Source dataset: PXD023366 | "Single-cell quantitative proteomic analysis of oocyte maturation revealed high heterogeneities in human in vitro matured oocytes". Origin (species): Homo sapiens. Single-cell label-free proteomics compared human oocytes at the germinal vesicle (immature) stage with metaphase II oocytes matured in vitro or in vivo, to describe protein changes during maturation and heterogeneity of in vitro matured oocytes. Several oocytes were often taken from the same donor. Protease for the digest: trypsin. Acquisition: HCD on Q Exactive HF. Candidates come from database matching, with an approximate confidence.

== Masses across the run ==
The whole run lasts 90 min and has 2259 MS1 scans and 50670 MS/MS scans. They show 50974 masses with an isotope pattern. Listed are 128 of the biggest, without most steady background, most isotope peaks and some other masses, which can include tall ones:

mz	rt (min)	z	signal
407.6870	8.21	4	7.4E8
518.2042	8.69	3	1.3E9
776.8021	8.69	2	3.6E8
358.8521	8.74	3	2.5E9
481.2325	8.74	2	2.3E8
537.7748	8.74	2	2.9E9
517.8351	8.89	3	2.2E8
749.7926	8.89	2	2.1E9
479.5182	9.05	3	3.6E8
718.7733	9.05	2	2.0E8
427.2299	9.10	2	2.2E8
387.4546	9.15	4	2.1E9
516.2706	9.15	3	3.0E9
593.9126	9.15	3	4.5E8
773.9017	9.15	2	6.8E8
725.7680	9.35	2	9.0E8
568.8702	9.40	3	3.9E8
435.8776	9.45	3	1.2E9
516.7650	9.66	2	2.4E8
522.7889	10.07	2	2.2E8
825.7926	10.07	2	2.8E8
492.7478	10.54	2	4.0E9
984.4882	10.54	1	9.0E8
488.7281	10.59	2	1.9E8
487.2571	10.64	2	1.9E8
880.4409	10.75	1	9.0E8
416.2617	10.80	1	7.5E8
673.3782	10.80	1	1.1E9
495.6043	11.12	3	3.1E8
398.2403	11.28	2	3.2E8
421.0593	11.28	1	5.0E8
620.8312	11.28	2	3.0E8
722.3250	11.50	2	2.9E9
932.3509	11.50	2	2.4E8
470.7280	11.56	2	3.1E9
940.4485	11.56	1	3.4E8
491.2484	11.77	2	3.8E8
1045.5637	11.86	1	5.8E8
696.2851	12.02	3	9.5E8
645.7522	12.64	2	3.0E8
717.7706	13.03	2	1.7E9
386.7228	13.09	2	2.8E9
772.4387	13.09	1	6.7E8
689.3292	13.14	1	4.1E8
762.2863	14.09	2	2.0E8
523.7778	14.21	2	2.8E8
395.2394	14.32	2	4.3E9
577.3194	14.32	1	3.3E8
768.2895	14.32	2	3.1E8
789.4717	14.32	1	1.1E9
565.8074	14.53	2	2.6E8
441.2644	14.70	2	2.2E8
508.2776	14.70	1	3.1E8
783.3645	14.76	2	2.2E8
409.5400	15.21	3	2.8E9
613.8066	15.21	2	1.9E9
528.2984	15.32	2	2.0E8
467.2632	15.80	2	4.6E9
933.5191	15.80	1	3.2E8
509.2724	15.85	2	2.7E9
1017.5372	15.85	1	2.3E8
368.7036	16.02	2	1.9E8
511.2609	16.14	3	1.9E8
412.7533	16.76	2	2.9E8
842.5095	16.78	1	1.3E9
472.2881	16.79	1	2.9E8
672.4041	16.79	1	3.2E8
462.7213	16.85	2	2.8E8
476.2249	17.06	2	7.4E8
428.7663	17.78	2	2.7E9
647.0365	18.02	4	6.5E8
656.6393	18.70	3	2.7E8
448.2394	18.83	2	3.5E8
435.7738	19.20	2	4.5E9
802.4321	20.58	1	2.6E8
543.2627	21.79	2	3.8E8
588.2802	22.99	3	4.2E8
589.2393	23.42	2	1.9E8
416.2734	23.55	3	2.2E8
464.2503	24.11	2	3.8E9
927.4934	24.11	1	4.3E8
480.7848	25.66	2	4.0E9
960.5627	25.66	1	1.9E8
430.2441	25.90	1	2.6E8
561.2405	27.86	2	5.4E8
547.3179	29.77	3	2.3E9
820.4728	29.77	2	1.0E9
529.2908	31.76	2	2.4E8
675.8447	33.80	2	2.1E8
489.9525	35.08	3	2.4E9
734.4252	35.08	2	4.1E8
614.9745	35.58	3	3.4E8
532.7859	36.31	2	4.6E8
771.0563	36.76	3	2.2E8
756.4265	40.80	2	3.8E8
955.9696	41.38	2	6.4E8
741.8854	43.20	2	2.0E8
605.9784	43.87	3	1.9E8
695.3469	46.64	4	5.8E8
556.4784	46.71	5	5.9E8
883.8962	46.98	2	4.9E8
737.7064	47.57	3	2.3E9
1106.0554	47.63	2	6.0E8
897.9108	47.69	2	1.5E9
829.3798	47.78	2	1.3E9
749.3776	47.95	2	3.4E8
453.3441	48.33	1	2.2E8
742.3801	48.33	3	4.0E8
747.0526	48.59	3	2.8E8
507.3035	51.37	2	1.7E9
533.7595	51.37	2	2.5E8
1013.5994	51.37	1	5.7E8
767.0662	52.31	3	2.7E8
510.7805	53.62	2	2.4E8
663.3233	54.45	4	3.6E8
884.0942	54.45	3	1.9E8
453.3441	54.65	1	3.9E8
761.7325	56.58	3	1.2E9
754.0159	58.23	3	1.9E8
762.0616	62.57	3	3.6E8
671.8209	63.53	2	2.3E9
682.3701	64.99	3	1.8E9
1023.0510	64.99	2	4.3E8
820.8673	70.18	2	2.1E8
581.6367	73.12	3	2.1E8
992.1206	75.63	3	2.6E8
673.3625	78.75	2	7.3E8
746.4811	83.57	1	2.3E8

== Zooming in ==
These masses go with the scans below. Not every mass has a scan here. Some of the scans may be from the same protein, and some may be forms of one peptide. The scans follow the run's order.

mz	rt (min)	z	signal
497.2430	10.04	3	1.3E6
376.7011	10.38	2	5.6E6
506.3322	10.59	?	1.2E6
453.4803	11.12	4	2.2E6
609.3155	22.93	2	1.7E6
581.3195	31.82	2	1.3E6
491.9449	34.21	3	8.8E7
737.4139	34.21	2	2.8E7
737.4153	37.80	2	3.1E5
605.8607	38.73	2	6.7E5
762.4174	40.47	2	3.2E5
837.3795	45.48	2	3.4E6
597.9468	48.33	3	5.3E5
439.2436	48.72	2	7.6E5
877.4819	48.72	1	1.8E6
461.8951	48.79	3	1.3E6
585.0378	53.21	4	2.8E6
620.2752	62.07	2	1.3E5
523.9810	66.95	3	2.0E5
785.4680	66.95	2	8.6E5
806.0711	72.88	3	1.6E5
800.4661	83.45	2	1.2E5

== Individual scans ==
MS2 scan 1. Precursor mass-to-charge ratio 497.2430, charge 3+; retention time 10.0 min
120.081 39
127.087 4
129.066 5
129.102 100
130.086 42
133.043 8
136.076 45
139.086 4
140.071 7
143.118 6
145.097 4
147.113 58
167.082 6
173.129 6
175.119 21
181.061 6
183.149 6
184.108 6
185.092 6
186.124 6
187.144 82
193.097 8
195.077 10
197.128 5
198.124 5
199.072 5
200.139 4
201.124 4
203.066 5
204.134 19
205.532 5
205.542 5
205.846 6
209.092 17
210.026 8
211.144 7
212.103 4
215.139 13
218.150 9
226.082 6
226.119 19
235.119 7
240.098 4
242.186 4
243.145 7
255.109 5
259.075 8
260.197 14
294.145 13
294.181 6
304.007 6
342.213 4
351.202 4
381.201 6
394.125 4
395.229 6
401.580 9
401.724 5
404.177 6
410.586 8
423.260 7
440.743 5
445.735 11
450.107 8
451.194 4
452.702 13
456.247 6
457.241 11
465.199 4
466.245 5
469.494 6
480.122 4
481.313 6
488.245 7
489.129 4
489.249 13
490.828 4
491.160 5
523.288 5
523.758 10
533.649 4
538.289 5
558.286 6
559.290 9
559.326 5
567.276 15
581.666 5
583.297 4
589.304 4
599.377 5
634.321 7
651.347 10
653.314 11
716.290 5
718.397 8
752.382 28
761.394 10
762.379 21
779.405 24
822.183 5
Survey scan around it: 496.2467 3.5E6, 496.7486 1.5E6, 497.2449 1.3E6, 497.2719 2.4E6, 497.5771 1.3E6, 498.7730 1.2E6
Peptide call: ENLSDEDKLNNAK (prob. 0.99)
From: Plastin-1 (PLS1, Q14651)
Explained peaks: 147.113 (y1) | 218.150 (y2) | 401.724 (y7^2) | 466.245 (y8^2) | 523.758 (y9^2) | 567.276 (y10^2) | 129.102 (y1-18) | 130.086 (y1-17) | 200.139 (y2-18) | 201.124 (y2-17) | 457.241 (y8-18^2) | 226.082 (b2-18)

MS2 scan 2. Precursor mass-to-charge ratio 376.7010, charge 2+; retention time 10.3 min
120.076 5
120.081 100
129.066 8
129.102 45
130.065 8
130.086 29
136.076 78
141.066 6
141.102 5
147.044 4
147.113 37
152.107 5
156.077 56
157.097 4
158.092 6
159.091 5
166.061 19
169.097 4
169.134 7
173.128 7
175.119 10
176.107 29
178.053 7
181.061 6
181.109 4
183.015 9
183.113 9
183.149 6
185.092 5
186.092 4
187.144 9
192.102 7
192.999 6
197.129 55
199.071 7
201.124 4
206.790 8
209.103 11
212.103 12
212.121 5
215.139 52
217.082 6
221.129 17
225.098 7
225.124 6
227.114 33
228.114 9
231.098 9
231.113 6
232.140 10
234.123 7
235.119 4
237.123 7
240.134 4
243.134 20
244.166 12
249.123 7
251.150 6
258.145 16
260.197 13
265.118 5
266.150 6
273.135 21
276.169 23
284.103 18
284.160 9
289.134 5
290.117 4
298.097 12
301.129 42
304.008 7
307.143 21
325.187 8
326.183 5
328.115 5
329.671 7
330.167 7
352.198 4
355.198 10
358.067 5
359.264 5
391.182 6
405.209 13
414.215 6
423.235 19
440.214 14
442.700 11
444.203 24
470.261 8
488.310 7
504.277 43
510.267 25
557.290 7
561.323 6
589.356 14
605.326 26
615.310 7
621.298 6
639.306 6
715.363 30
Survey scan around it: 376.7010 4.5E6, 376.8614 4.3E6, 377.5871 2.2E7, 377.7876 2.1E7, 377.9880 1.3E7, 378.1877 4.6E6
Peptide call: LESPVAH (prob. 0.99)
From: E3 ubiquitin-protein ligase synoviolin (SYVN1, Q86TM6)
Explained peaks: 156.077 (y1) | 227.114 (y2) | 326.183 (y3) | 423.235 (y4) | 212.121 (y4^2) | 510.267 (y5) | 639.306 (y6) | 243.134 (b2) | 330.167 (b3) | 209.103 (y2-18) | 621.298 (y6-18) | 225.124 (b2-18) | 215.139 (a2)

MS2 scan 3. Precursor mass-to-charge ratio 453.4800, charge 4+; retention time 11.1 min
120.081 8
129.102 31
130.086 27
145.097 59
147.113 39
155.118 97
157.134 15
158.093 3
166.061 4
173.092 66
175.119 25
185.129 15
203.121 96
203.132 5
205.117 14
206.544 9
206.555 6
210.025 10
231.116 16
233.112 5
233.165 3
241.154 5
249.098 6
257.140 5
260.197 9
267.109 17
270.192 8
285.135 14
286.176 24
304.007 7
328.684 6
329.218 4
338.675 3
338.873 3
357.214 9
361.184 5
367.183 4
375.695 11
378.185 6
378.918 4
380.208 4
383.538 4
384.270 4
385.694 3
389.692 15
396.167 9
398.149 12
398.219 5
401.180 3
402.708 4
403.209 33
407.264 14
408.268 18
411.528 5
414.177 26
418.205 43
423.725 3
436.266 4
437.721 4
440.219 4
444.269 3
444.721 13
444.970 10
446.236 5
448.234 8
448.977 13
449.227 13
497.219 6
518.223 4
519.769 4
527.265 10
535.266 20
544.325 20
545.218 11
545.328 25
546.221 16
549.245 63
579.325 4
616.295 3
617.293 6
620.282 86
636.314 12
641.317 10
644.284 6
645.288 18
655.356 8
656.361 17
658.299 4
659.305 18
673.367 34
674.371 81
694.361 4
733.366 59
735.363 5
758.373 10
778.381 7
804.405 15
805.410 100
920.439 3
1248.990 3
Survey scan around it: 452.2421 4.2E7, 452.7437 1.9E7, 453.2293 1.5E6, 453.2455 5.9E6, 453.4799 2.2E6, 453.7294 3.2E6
Peptide call: RLPC[Carbamidomethyl]NHIFHTSC[Carbamidomethyl]LR (prob. 0.90)
From: E3 ubiquitin-protein ligase synoviolin (SYVN1, Q86TM6)
Explained peaks: 175.119 (y1) | 448.234 (y3) | 535.266 (y4) | 636.314 (y5) | 920.439 (y7) | 270.192 (b2) | 641.317 (b5) | 778.381 (b6) | 389.692 (b6^2) | 446.236 (b7^2) | 519.769 (b8^2) | 158.093 (y1-17) | 378.185 (y6-18^2) | 437.721 (b7-17^2) | 448.977 (parent-18^4) | 449.227 (parent-17^4) | 120.081 (F immonium)
Probably co-isolated: VMEHFIK, 2+, precursor 452.24. Ions: 147.113 (y1) | 231.116 (b2) | 260.197 (y2) | 407.264 (y3) | 497.219 (b4) | 544.325 (y4) | 644.284 (b5) | 673.367 (y5) | 804.405 (y6)

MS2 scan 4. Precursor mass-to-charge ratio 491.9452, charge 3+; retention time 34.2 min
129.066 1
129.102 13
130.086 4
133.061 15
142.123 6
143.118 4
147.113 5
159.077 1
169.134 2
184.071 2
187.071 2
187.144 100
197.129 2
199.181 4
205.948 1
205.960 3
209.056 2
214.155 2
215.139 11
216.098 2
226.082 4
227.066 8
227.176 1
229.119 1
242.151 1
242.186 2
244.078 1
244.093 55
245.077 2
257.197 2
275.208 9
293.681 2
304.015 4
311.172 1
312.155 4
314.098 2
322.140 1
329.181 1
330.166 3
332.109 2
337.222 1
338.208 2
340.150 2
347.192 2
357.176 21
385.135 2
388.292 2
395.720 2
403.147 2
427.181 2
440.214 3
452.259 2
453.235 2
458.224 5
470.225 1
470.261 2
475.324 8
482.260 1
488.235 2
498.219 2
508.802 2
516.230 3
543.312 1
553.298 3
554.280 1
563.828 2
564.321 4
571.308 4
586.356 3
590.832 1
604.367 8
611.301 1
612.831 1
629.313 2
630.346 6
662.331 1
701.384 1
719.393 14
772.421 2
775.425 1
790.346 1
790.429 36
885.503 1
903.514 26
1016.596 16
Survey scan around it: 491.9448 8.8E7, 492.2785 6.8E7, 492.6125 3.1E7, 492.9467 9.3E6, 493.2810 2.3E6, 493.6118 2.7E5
Peptide call: TIDQLLADESLKK (prob. 0.99)
From: Inactive protein-arginine deiminase type-6 (PADI6, Q6TGC4)
Explained peaks: 147.113 (y1) | 275.208 (y2) | 388.292 (y3) | 475.324 (y4) | 604.367 (y5) | 719.393 (y6) | 790.429 (y7) | 395.720 (y7^2) | 903.514 (y8) | 452.259 (y8^2) | 1016.596 (y9) | 508.802 (y9^2) | 630.346 (y11^2) | 215.139 (b2) | 330.166 (b3) | 458.224 (b4) | 571.308 (b5) | 129.102 (y1-18) | 130.086 (y1-17) | 257.197 (y2-18) | 586.356 (y5-18) | 293.681 (y5-18^2) | 701.384 (y6-18) | 772.421 (y7-18) | 885.503 (y8-18) | 563.828 (y10-18^2) | 564.321 (y10-17^2) | 197.129 (b2-18) | 312.155 (b3-18) | 440.214 (b4-18) | 553.298 (b5-18) | 554.280 (b5-17) | 187.144 (a2) | 543.312 (a5) | 159.077 (int. AD-28) | 187.071 (int. AD) | 199.181 (int. LL-28) | 214.155 (int. QL-28) | 216.098 (int. DQ-28) | 227.066 (int. DE-18) | 227.176 (int. LL) | 229.119 (int. ID) | 242.151 (int. QL) | 242.186 (int. LK) | 244.093 (int. DQ) | 245.077 (int. DE) | 314.098 (int. DES-18) | 332.109 (int. DES) | 357.176 (int. IDQ) | 403.147 (int. ADES) | 470.261 (int. IDQL)

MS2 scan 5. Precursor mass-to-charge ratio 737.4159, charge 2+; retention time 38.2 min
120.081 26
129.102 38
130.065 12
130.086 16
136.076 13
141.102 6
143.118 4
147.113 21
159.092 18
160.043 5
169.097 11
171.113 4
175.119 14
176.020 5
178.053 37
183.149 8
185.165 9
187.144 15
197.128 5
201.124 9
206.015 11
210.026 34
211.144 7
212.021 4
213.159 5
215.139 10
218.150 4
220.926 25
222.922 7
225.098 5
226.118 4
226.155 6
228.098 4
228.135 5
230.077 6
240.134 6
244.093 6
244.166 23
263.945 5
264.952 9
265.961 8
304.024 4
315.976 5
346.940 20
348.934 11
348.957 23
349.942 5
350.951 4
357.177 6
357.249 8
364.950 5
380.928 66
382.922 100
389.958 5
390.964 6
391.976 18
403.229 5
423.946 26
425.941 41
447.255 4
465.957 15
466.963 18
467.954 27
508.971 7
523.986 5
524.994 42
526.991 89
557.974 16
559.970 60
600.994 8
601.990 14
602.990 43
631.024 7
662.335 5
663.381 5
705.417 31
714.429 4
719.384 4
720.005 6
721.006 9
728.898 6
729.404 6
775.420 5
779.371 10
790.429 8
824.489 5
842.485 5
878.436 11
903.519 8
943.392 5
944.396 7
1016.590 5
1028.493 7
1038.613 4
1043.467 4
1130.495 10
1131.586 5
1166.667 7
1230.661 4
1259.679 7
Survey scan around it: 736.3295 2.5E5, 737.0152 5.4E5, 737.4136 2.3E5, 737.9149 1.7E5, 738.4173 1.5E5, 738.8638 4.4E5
Peptide call: unknown

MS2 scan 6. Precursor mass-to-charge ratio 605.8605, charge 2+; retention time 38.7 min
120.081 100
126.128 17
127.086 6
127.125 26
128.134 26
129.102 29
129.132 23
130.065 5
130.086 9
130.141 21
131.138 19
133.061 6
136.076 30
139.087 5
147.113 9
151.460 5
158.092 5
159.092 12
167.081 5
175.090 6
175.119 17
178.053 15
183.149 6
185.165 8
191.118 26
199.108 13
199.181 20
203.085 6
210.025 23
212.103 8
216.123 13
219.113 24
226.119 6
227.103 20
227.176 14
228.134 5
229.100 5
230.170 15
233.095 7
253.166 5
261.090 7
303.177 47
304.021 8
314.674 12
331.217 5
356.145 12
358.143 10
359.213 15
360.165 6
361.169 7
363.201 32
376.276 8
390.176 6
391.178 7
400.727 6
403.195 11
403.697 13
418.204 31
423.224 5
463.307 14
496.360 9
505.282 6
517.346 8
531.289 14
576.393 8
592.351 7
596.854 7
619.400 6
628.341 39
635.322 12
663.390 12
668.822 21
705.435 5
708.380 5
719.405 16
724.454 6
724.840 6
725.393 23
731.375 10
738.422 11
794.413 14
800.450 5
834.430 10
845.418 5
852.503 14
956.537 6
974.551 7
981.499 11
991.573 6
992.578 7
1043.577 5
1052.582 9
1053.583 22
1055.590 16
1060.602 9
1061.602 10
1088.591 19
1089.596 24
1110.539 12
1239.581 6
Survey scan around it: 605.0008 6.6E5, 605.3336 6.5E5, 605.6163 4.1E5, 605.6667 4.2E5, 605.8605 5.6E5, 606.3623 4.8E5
Peptide call: LVHLM[Oxidation]KAVQR (prob. 0.90)
From: Phosphatidylinositol 3-kinase catalytic subunit type 3 (PIK3C3, Q8NEB9)
Explained peaks: 175.119 (y1) | 303.177 (y2) | 463.307 (b4) | 738.422 (b6) | 158.092 (y1-17) | 731.375 (y6-17) | 185.165 (a2) | 596.854 (parent-18^2)

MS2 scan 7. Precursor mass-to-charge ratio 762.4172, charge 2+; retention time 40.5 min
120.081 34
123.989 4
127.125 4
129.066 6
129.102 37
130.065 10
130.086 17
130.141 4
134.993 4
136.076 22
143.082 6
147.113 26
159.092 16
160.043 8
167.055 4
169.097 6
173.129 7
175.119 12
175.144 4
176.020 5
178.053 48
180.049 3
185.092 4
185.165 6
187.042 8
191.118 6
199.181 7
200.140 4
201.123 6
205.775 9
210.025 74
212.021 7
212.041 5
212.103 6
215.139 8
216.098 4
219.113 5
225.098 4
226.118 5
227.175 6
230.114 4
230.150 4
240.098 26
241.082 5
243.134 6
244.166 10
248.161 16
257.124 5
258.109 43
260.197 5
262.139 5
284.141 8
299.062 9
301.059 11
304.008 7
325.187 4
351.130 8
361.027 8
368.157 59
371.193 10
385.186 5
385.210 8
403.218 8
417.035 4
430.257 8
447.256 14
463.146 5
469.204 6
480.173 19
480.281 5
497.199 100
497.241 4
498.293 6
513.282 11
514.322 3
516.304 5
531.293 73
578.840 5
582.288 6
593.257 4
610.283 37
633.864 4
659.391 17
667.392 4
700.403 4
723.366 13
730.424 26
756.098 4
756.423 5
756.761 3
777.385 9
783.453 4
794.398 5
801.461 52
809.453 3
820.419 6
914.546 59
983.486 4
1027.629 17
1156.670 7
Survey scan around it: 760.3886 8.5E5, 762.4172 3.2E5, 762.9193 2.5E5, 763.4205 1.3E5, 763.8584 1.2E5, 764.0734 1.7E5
Peptide call: [Gln->pyro-Glu]-QQQEILAAKPWTK (prob. 0.99)
From: COP9 signalosome complex subunit 5 (COPS5, Q92905)
Explained peaks: 147.113 (y1) | 248.161 (y2) | 531.293 (y4) | 659.391 (y5) | 730.424 (y6) | 801.461 (y7) | 914.546 (y8) | 1027.629 (y9) | 514.322 (y9^2) | 1156.670 (y10) | 578.840 (y10^2) | 240.098 (b2) | 368.157 (b3) | 497.199 (b4) | 610.283 (b5) | 723.366 (b6) | 794.398 (b7) | 129.102 (y1-18) | 130.086 (y1-17) | 230.150 (y2-18) | 513.282 (y4-18) | 783.453 (y7-18) | 633.864 (y11-18^2) | 351.130 (b3-17) | 480.173 (b4-17) | 593.257 (b5-17) | 777.385 (b7-17) | 212.103 (a2) | 469.204 (a4) | 582.288 (a5) | 143.082 (int. AA) | 199.181 (int. IL-28) | 200.140 (int. AK) | 215.139 (int. EI-28) | 227.175 (int. IL) | 230.114 (int. QE-28) | 243.134 (int. EI) | 257.124 (int. QQ) | 258.109 (int. QE) | 284.141 (int. PW) | 371.193 (int. QEI) | 385.186 (int. PWT) | 159.092 (W immonium)

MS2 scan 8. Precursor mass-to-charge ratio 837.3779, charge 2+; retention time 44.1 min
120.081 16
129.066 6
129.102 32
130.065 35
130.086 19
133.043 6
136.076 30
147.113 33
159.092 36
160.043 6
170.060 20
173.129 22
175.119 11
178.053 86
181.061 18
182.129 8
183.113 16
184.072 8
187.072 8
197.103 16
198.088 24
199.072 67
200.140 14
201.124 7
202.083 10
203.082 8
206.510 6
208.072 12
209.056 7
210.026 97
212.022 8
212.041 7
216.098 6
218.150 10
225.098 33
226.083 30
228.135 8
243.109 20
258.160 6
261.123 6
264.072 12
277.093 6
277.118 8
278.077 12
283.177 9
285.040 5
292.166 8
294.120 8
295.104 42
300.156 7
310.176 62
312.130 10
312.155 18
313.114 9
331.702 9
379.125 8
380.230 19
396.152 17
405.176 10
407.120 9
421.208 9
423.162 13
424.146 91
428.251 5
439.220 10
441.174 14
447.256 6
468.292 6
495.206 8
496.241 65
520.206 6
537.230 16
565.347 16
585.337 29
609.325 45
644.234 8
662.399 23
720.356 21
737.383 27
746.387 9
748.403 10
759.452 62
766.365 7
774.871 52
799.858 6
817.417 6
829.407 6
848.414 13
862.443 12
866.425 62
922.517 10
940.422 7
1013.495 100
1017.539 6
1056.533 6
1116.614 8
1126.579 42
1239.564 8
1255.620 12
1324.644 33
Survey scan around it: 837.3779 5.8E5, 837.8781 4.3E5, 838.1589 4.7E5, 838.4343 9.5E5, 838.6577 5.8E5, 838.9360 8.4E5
Peptide call: no confident match

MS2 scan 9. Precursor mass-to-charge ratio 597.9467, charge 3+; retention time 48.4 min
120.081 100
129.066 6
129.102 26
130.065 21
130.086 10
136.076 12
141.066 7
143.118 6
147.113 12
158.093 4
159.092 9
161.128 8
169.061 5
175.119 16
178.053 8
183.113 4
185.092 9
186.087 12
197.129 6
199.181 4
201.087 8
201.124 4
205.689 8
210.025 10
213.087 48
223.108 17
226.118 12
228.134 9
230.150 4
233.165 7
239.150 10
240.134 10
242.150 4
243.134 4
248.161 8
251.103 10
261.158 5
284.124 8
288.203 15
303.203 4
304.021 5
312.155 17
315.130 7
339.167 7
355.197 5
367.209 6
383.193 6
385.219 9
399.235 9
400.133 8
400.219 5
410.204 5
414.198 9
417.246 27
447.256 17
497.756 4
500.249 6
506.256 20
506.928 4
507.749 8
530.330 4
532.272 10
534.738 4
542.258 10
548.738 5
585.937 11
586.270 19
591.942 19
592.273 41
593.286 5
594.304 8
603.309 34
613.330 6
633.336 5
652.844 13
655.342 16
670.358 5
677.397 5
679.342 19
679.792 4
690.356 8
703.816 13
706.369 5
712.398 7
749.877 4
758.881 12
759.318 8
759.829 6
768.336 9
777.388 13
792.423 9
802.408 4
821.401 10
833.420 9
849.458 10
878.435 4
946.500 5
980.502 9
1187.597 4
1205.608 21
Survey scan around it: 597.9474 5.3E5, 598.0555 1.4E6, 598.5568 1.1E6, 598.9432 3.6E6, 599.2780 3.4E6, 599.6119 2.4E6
Peptide call: QKEGYGDALLFDELR with a calcium ion in place of two protons (+37.947 Da); the site is not settled (prob. 0.90)
From: Inactive protein-arginine deiminase type-6 (PADI6, Q6TGC4)
Explained peaks: 175.119 (y1) | 288.203 (y2) | 417.246 (y3) | 532.272 (y4) | 679.342 (y5) | 792.423 (y6) | 703.816 (y12^2) | 768.336 (y13^2) | 158.093 (y1-17) | 399.235 (y3-18) | 400.219 (y3-17) | 759.829 (y13-17^2) | 239.150 (b2-18) | 240.134 (b2-17) | 120.081 (b2-18^2) | 185.092 (b3-17^2) | 400.133 (b7-17^2) | 548.738 (b10-17^2) | 591.942 (parent-18^3) | 592.273 (parent-17^3) | 136.076 (Y immonium)

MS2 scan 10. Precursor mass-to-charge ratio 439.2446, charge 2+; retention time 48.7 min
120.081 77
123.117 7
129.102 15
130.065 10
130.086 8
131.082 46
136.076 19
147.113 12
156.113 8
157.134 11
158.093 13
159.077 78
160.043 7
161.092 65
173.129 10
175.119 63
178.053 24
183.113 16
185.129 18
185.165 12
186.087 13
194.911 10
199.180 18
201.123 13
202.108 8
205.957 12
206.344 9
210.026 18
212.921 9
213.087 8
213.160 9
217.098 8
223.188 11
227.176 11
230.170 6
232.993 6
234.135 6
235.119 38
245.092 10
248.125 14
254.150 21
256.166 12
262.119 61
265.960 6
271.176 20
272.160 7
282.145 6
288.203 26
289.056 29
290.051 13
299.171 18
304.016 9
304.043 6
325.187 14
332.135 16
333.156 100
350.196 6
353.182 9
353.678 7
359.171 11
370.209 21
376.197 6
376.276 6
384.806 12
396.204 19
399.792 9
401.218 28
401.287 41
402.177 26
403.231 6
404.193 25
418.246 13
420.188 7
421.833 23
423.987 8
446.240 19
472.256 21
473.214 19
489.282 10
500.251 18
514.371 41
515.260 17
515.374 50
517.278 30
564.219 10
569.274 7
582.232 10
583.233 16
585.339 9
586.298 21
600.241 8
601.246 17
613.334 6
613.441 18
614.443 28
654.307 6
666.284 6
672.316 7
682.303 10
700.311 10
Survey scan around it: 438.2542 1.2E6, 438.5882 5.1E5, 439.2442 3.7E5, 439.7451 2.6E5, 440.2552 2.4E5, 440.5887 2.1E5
Peptide call: FNAIALSAA (prob. 0.99)
From: Ubiquitin carboxyl-terminal hydrolase isozyme L3 (UCHL3, P15374)
Explained peaks: 161.092 (y2) | 248.125 (y3) | 262.119 (b2) | 333.156 (b3) | 446.240 (b4) | 517.278 (b5) | 245.092 (b2-17) | 500.251 (b5-17) | 613.334 (b6-17) | 418.246 (a4) | 489.282 (a5) | 254.150 (int. ALS-18) | 256.166 (int. AIA) | 272.160 (int. ALS) | 299.171 (int. NAI) | 370.209 (int. NAIA) | 120.081 (F immonium)

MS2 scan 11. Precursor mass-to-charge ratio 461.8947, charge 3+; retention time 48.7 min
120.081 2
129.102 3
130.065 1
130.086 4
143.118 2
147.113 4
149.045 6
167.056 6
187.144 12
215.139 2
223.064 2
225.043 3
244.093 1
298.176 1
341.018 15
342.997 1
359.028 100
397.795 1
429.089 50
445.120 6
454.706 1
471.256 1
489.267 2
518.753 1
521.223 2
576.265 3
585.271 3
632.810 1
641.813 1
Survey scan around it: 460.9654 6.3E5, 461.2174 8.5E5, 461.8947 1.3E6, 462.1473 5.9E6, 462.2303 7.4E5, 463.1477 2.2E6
Peptide call: TIDQLLADESLK with a calcium ion in place of two protons (+37.947 Da) (unlocalised) (prob. 0.40); else another sequence or form (prob. 0.60)
From: Inactive protein-arginine deiminase type-6 (PADI6, Q6TGC4), if the peptide is right
Explained peaks: 147.113 (y1) | 585.271 (y10^2) | 641.813 (y11^2) | 215.139 (b2) | 129.102 (y1-18) | 130.086 (y1-17) | 518.753 (y9-18^2) | 576.265 (y10-18^2) | 632.810 (y11-18^2) | 187.144 (a2)

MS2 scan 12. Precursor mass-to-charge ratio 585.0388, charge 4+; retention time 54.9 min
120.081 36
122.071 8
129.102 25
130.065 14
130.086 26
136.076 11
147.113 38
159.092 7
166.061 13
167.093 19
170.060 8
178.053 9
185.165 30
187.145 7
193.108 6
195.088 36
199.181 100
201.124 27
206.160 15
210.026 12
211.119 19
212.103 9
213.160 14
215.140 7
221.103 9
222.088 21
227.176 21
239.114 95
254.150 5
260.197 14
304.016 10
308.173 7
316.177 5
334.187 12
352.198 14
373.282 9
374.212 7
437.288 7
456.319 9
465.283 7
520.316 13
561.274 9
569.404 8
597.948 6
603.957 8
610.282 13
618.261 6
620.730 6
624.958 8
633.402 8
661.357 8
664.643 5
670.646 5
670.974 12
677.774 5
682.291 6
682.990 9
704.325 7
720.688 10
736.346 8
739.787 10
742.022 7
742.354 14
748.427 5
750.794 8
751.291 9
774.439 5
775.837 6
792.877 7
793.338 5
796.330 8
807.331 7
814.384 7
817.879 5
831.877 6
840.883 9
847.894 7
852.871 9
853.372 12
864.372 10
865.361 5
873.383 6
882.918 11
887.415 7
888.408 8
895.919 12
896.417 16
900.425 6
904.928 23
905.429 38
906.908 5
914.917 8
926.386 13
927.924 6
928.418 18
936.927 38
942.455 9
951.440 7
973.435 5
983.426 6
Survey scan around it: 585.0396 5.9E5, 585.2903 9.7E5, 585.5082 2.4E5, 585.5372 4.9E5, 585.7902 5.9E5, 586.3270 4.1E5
Peptide call: IITHPNFNGNTLDNDIM[Oxidation]LIK plus a potassium ion in place of a proton (+37.956 Da), site not determined (prob. 0.90)
From: Trypsin (P00761, Sus scrofa), a common contaminant
Explained peaks: 147.113 (y1) | 260.197 (y2) | 373.282 (y3) | 187.145 (y3^2) | 520.316 (y4) | 633.402 (y5) | 900.425 (y7) | 888.408 (y15^2) | 936.927 (y16^2) | 670.646 (y17^3) | 704.325 (y18^3) | 742.022 (y19^3) | 227.176 (b2) | 465.283 (b4) | 852.871 (b15^2) | 129.102 (y1-18) | 130.086 (y1-17) | 456.319 (y4-64) | 569.404 (y5-64) | 927.924 (y16-18^2) | 928.418 (y16-17^2) | 199.181 (a2) | 437.288 (a4) | 334.187 (int. ITH-18) | 352.198 (int. ITH) | 374.212 (int. IM[Oxidation]L) | 120.081 (F immonium) | 670.974 (y17^3 M+1) | 742.354 (y19^3 M+1) | 853.372 (b15^2 M+1)

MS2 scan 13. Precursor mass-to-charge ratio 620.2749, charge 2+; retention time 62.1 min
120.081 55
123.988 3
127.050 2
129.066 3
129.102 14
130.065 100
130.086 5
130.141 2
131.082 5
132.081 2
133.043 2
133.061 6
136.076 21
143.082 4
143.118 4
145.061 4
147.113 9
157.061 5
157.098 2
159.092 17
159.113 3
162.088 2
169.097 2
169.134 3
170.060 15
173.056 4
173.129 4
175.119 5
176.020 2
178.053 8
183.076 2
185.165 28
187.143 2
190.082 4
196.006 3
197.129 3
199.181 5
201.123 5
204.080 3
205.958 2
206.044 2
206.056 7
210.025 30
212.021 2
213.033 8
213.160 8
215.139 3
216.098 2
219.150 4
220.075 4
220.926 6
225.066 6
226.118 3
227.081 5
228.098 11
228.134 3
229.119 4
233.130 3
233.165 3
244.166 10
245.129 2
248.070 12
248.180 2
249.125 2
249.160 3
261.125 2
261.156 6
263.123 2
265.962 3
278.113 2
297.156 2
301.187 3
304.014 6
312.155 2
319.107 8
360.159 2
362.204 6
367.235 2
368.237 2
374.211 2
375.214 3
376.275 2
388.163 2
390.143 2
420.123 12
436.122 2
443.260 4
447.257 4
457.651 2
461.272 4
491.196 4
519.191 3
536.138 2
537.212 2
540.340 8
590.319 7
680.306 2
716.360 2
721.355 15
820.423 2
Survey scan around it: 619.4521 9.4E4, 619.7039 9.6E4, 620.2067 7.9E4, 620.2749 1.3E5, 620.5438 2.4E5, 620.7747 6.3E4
Peptide call: C[Pyro-carbamidomethyl]EFVMEVTNK (prob. 0.70); else another sequence or form (prob. 0.30)
From: UTP--glucose-1-phosphate uridylyltransferase (UGP2, Q16851), if the peptide is right
Explained peaks: 147.113 (y1) | 261.156 (y2) | 362.204 (y3) | 461.272 (y4) | 590.319 (y5) | 721.355 (y6) | 820.423 (y7) | 420.123 (b3) | 519.191 (b4) | 129.102 (y1-18) | 130.086 (y1-17) | 443.260 (y4-18) | 491.196 (a4) | 120.081 (F immonium)

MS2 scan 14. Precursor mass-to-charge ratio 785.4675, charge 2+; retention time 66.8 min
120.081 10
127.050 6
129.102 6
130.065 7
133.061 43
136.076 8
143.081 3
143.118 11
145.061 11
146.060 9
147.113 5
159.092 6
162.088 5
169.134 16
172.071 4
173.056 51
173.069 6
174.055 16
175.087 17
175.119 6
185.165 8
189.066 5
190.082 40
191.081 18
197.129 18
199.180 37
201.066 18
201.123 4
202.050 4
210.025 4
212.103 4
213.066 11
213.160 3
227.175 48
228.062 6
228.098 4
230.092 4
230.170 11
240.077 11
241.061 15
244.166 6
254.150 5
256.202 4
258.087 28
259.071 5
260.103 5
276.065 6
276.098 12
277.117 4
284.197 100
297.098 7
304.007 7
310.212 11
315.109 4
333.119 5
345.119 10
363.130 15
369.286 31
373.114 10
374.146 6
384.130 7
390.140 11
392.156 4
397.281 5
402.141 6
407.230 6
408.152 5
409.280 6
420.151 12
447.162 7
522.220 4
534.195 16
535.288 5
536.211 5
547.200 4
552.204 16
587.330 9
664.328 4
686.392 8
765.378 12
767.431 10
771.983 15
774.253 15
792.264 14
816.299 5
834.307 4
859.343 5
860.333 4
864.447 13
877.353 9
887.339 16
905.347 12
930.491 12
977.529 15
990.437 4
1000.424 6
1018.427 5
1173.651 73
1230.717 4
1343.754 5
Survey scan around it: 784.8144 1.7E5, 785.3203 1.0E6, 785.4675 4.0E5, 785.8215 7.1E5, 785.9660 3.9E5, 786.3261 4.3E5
Peptide call: ILGIPVIVTEQYPK (prob. 0.99)
From: Isochorismatase domain-containing protein 1 (ISOC1, Q96CN7)
Explained peaks: 147.113 (y1) | 244.166 (y2) | 407.230 (y3) | 535.288 (y4) | 664.328 (y5) | 765.378 (y6) | 864.447 (y7) | 977.529 (y8) | 1173.651 (y10) | 587.330 (y10^2) | 1343.754 (y12) | 227.175 (b2) | 284.197 (b3) | 397.281 (b4) | 129.102 (y1-18) | 199.180 (a2) | 256.202 (a3) | 369.286 (a4) | 310.212 (int. IPV) | 409.280 (int. PVIV) | 522.220 (int. TEQY) | 136.076 (Y immonium)

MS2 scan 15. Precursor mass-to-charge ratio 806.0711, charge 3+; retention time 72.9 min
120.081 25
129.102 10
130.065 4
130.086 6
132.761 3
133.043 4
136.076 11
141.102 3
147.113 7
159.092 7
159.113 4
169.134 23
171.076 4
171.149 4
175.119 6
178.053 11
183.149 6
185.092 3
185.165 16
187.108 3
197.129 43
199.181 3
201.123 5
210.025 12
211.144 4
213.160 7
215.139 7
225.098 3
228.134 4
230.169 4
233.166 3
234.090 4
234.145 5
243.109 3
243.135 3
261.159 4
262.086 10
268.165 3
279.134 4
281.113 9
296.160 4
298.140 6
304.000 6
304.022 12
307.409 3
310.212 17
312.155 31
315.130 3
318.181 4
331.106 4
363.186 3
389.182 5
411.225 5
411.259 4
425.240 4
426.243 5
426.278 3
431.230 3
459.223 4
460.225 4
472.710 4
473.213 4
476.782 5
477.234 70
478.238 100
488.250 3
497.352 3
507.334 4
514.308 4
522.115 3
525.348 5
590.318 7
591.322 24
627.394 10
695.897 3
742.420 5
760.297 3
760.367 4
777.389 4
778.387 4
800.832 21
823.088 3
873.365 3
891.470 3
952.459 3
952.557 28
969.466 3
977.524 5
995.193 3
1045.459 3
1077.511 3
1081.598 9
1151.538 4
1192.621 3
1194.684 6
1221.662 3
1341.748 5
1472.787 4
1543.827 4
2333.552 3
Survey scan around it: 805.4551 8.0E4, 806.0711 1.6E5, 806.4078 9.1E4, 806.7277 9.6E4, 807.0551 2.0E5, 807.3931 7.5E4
Peptide call: C[Carbamidomethyl]TSNPAEIAMFLEPLDLPNKR (prob. 0.99)
From: Sentrin-specific protease 8 (SENP8, Q96LD8)
Explained peaks: 175.119 (y1) | 514.308 (y4) | 627.394 (y5) | 742.420 (y6) | 952.557 (y8) | 476.782 (y8^2) | 1081.598 (y9) | 1194.684 (y10) | 1341.748 (y11) | 1472.787 (y12) | 1543.827 (y13) | 977.524 (y17^2) | 262.086 (b2) | 760.297 (b7) | 873.365 (b8) | 331.106 (b3-18) | 133.043 (a1) | 234.090 (a2) | 120.081 (F immonium)

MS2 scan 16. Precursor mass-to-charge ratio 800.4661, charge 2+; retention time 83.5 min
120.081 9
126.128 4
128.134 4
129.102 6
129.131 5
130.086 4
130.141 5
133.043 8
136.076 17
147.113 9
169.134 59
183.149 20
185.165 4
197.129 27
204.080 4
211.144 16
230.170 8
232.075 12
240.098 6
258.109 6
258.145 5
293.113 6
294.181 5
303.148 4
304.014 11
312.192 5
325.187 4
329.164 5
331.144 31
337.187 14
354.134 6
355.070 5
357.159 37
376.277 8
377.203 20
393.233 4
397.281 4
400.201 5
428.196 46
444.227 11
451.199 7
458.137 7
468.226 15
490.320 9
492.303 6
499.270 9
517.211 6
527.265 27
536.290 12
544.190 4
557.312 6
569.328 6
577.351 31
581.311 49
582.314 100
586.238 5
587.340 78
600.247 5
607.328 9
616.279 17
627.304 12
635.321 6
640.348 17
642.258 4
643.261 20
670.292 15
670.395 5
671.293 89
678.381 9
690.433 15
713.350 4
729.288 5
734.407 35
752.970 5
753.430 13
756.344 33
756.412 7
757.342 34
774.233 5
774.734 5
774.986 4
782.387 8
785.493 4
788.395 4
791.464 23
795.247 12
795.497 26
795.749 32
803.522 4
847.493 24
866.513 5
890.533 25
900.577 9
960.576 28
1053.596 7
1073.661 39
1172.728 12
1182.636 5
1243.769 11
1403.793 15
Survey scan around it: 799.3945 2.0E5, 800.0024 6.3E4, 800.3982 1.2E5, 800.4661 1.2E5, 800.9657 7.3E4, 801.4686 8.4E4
Peptide call: PVC[Carbamidomethyl]AVLLLFPITEK (prob. 0.99)
From: Ubiquitin carboxyl-terminal hydrolase isozyme L3 (UCHL3, P15374)
Explained peaks: 147.113 (y1) | 377.203 (y3) | 587.340 (y5) | 734.407 (y6) | 847.493 (y7) | 960.576 (y8) | 1073.661 (y9) | 1172.728 (y10) | 1243.769 (y11) | 1403.793 (y12) | 197.129 (b2) | 357.159 (b3) | 428.196 (b4) | 527.265 (b5) | 640.348 (b6) | 753.430 (b7) | 866.513 (b8) | 129.102 (y1-18) | 130.086 (y1-17) | 258.145 (y2-18) | 569.328 (y5-18) | 169.134 (a2) | 329.164 (a3) | 400.201 (a4) | 499.270 (a5) | 791.464 (parent-18^2) | 294.181 (int. PIT-18) | 312.192 (int. PIT) | 331.144 (int. VC[Carbamidomethyl]A) | 397.281 (int. AVLL) | 444.227 (int. C[Carbamidomethyl]AVL) | 120.081 (F immonium) | 133.043 (C(cam) immonium)

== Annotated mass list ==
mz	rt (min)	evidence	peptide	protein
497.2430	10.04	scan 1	ENLSDEDKLNNAK	PLS1
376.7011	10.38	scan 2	LESPVAH	SYVN1
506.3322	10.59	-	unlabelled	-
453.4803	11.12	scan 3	RLPC[Carbamidomethyl]NHIFHTSC[Carbamidomethyl]LR	SYVN1
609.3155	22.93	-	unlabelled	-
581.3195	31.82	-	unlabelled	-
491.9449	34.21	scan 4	TIDQLLADESLKK	PADI6
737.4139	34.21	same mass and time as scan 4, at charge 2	TIDQLLADESLKK	PADI6
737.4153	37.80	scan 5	unlabelled	-
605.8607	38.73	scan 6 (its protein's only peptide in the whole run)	LVHLM[Oxidation]KAVQR	PIK3C3 (rests on one peptide)
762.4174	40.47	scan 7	[Gln->pyro-Glu]-QQQEILAAKPWTK	COPS5
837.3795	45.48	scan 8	unlabelled	-
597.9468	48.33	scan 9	QKEGYGDALLFDELR + a calcium ion in place of two protons (+37.947 Da) (site open)	PADI6
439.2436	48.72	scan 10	FNAIALSAA	UCHL3
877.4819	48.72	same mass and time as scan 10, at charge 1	FNAIALSAA	UCHL3
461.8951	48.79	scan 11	TIDQLLADESLK and a calcium ion in place of two protons (+37.947 Da), position not fixed by the fragments (only a guess)	PADI6, if the peptide is right
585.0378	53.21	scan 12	IITHPNFNGNTLDNDIM[Oxidation]LIK, carrying a potassium ion in place of a proton (+37.956 Da) at an undetermined site	Trypsin (P00761) of Sus scrofa, a contaminant
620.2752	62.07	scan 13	C[Pyro-carbamidomethyl]EFVMEVTNK (uncertain)	UGP2, if the peptide is right
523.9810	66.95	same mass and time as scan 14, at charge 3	ILGIPVIVTEQYPK	ISOC1
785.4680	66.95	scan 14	ILGIPVIVTEQYPK	ISOC1
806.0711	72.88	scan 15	C[Carbamidomethyl]TSNPAEIAMFLEPLDLPNKR	SENP8
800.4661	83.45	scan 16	PVC[Carbamidomethyl]AVLLLFPITEK	UCHL3

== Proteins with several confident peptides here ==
- Scans 2 and 3: 2 peptides of E3 ubiquitin-protein ligase synoviolin (SYVN1, Q86TM6). These scans cover residues 304-317 and 611-617 of its 617 residues.
- Scans 4 and 9: 2 peptides of Inactive protein-arginine deiminase type-6 (PADI6, Q6TGC4). These scans cover residues 518-532 and 545-557 of its 694 residues. Scan 11 may belong here too.
- Scans 10 and 16: 2 peptides of Ubiquitin carboxyl-terminal hydrolase isozyme L3 (UCHL3, P15374). These scans cover residues 48-61 and 222-230 of its 230 residues.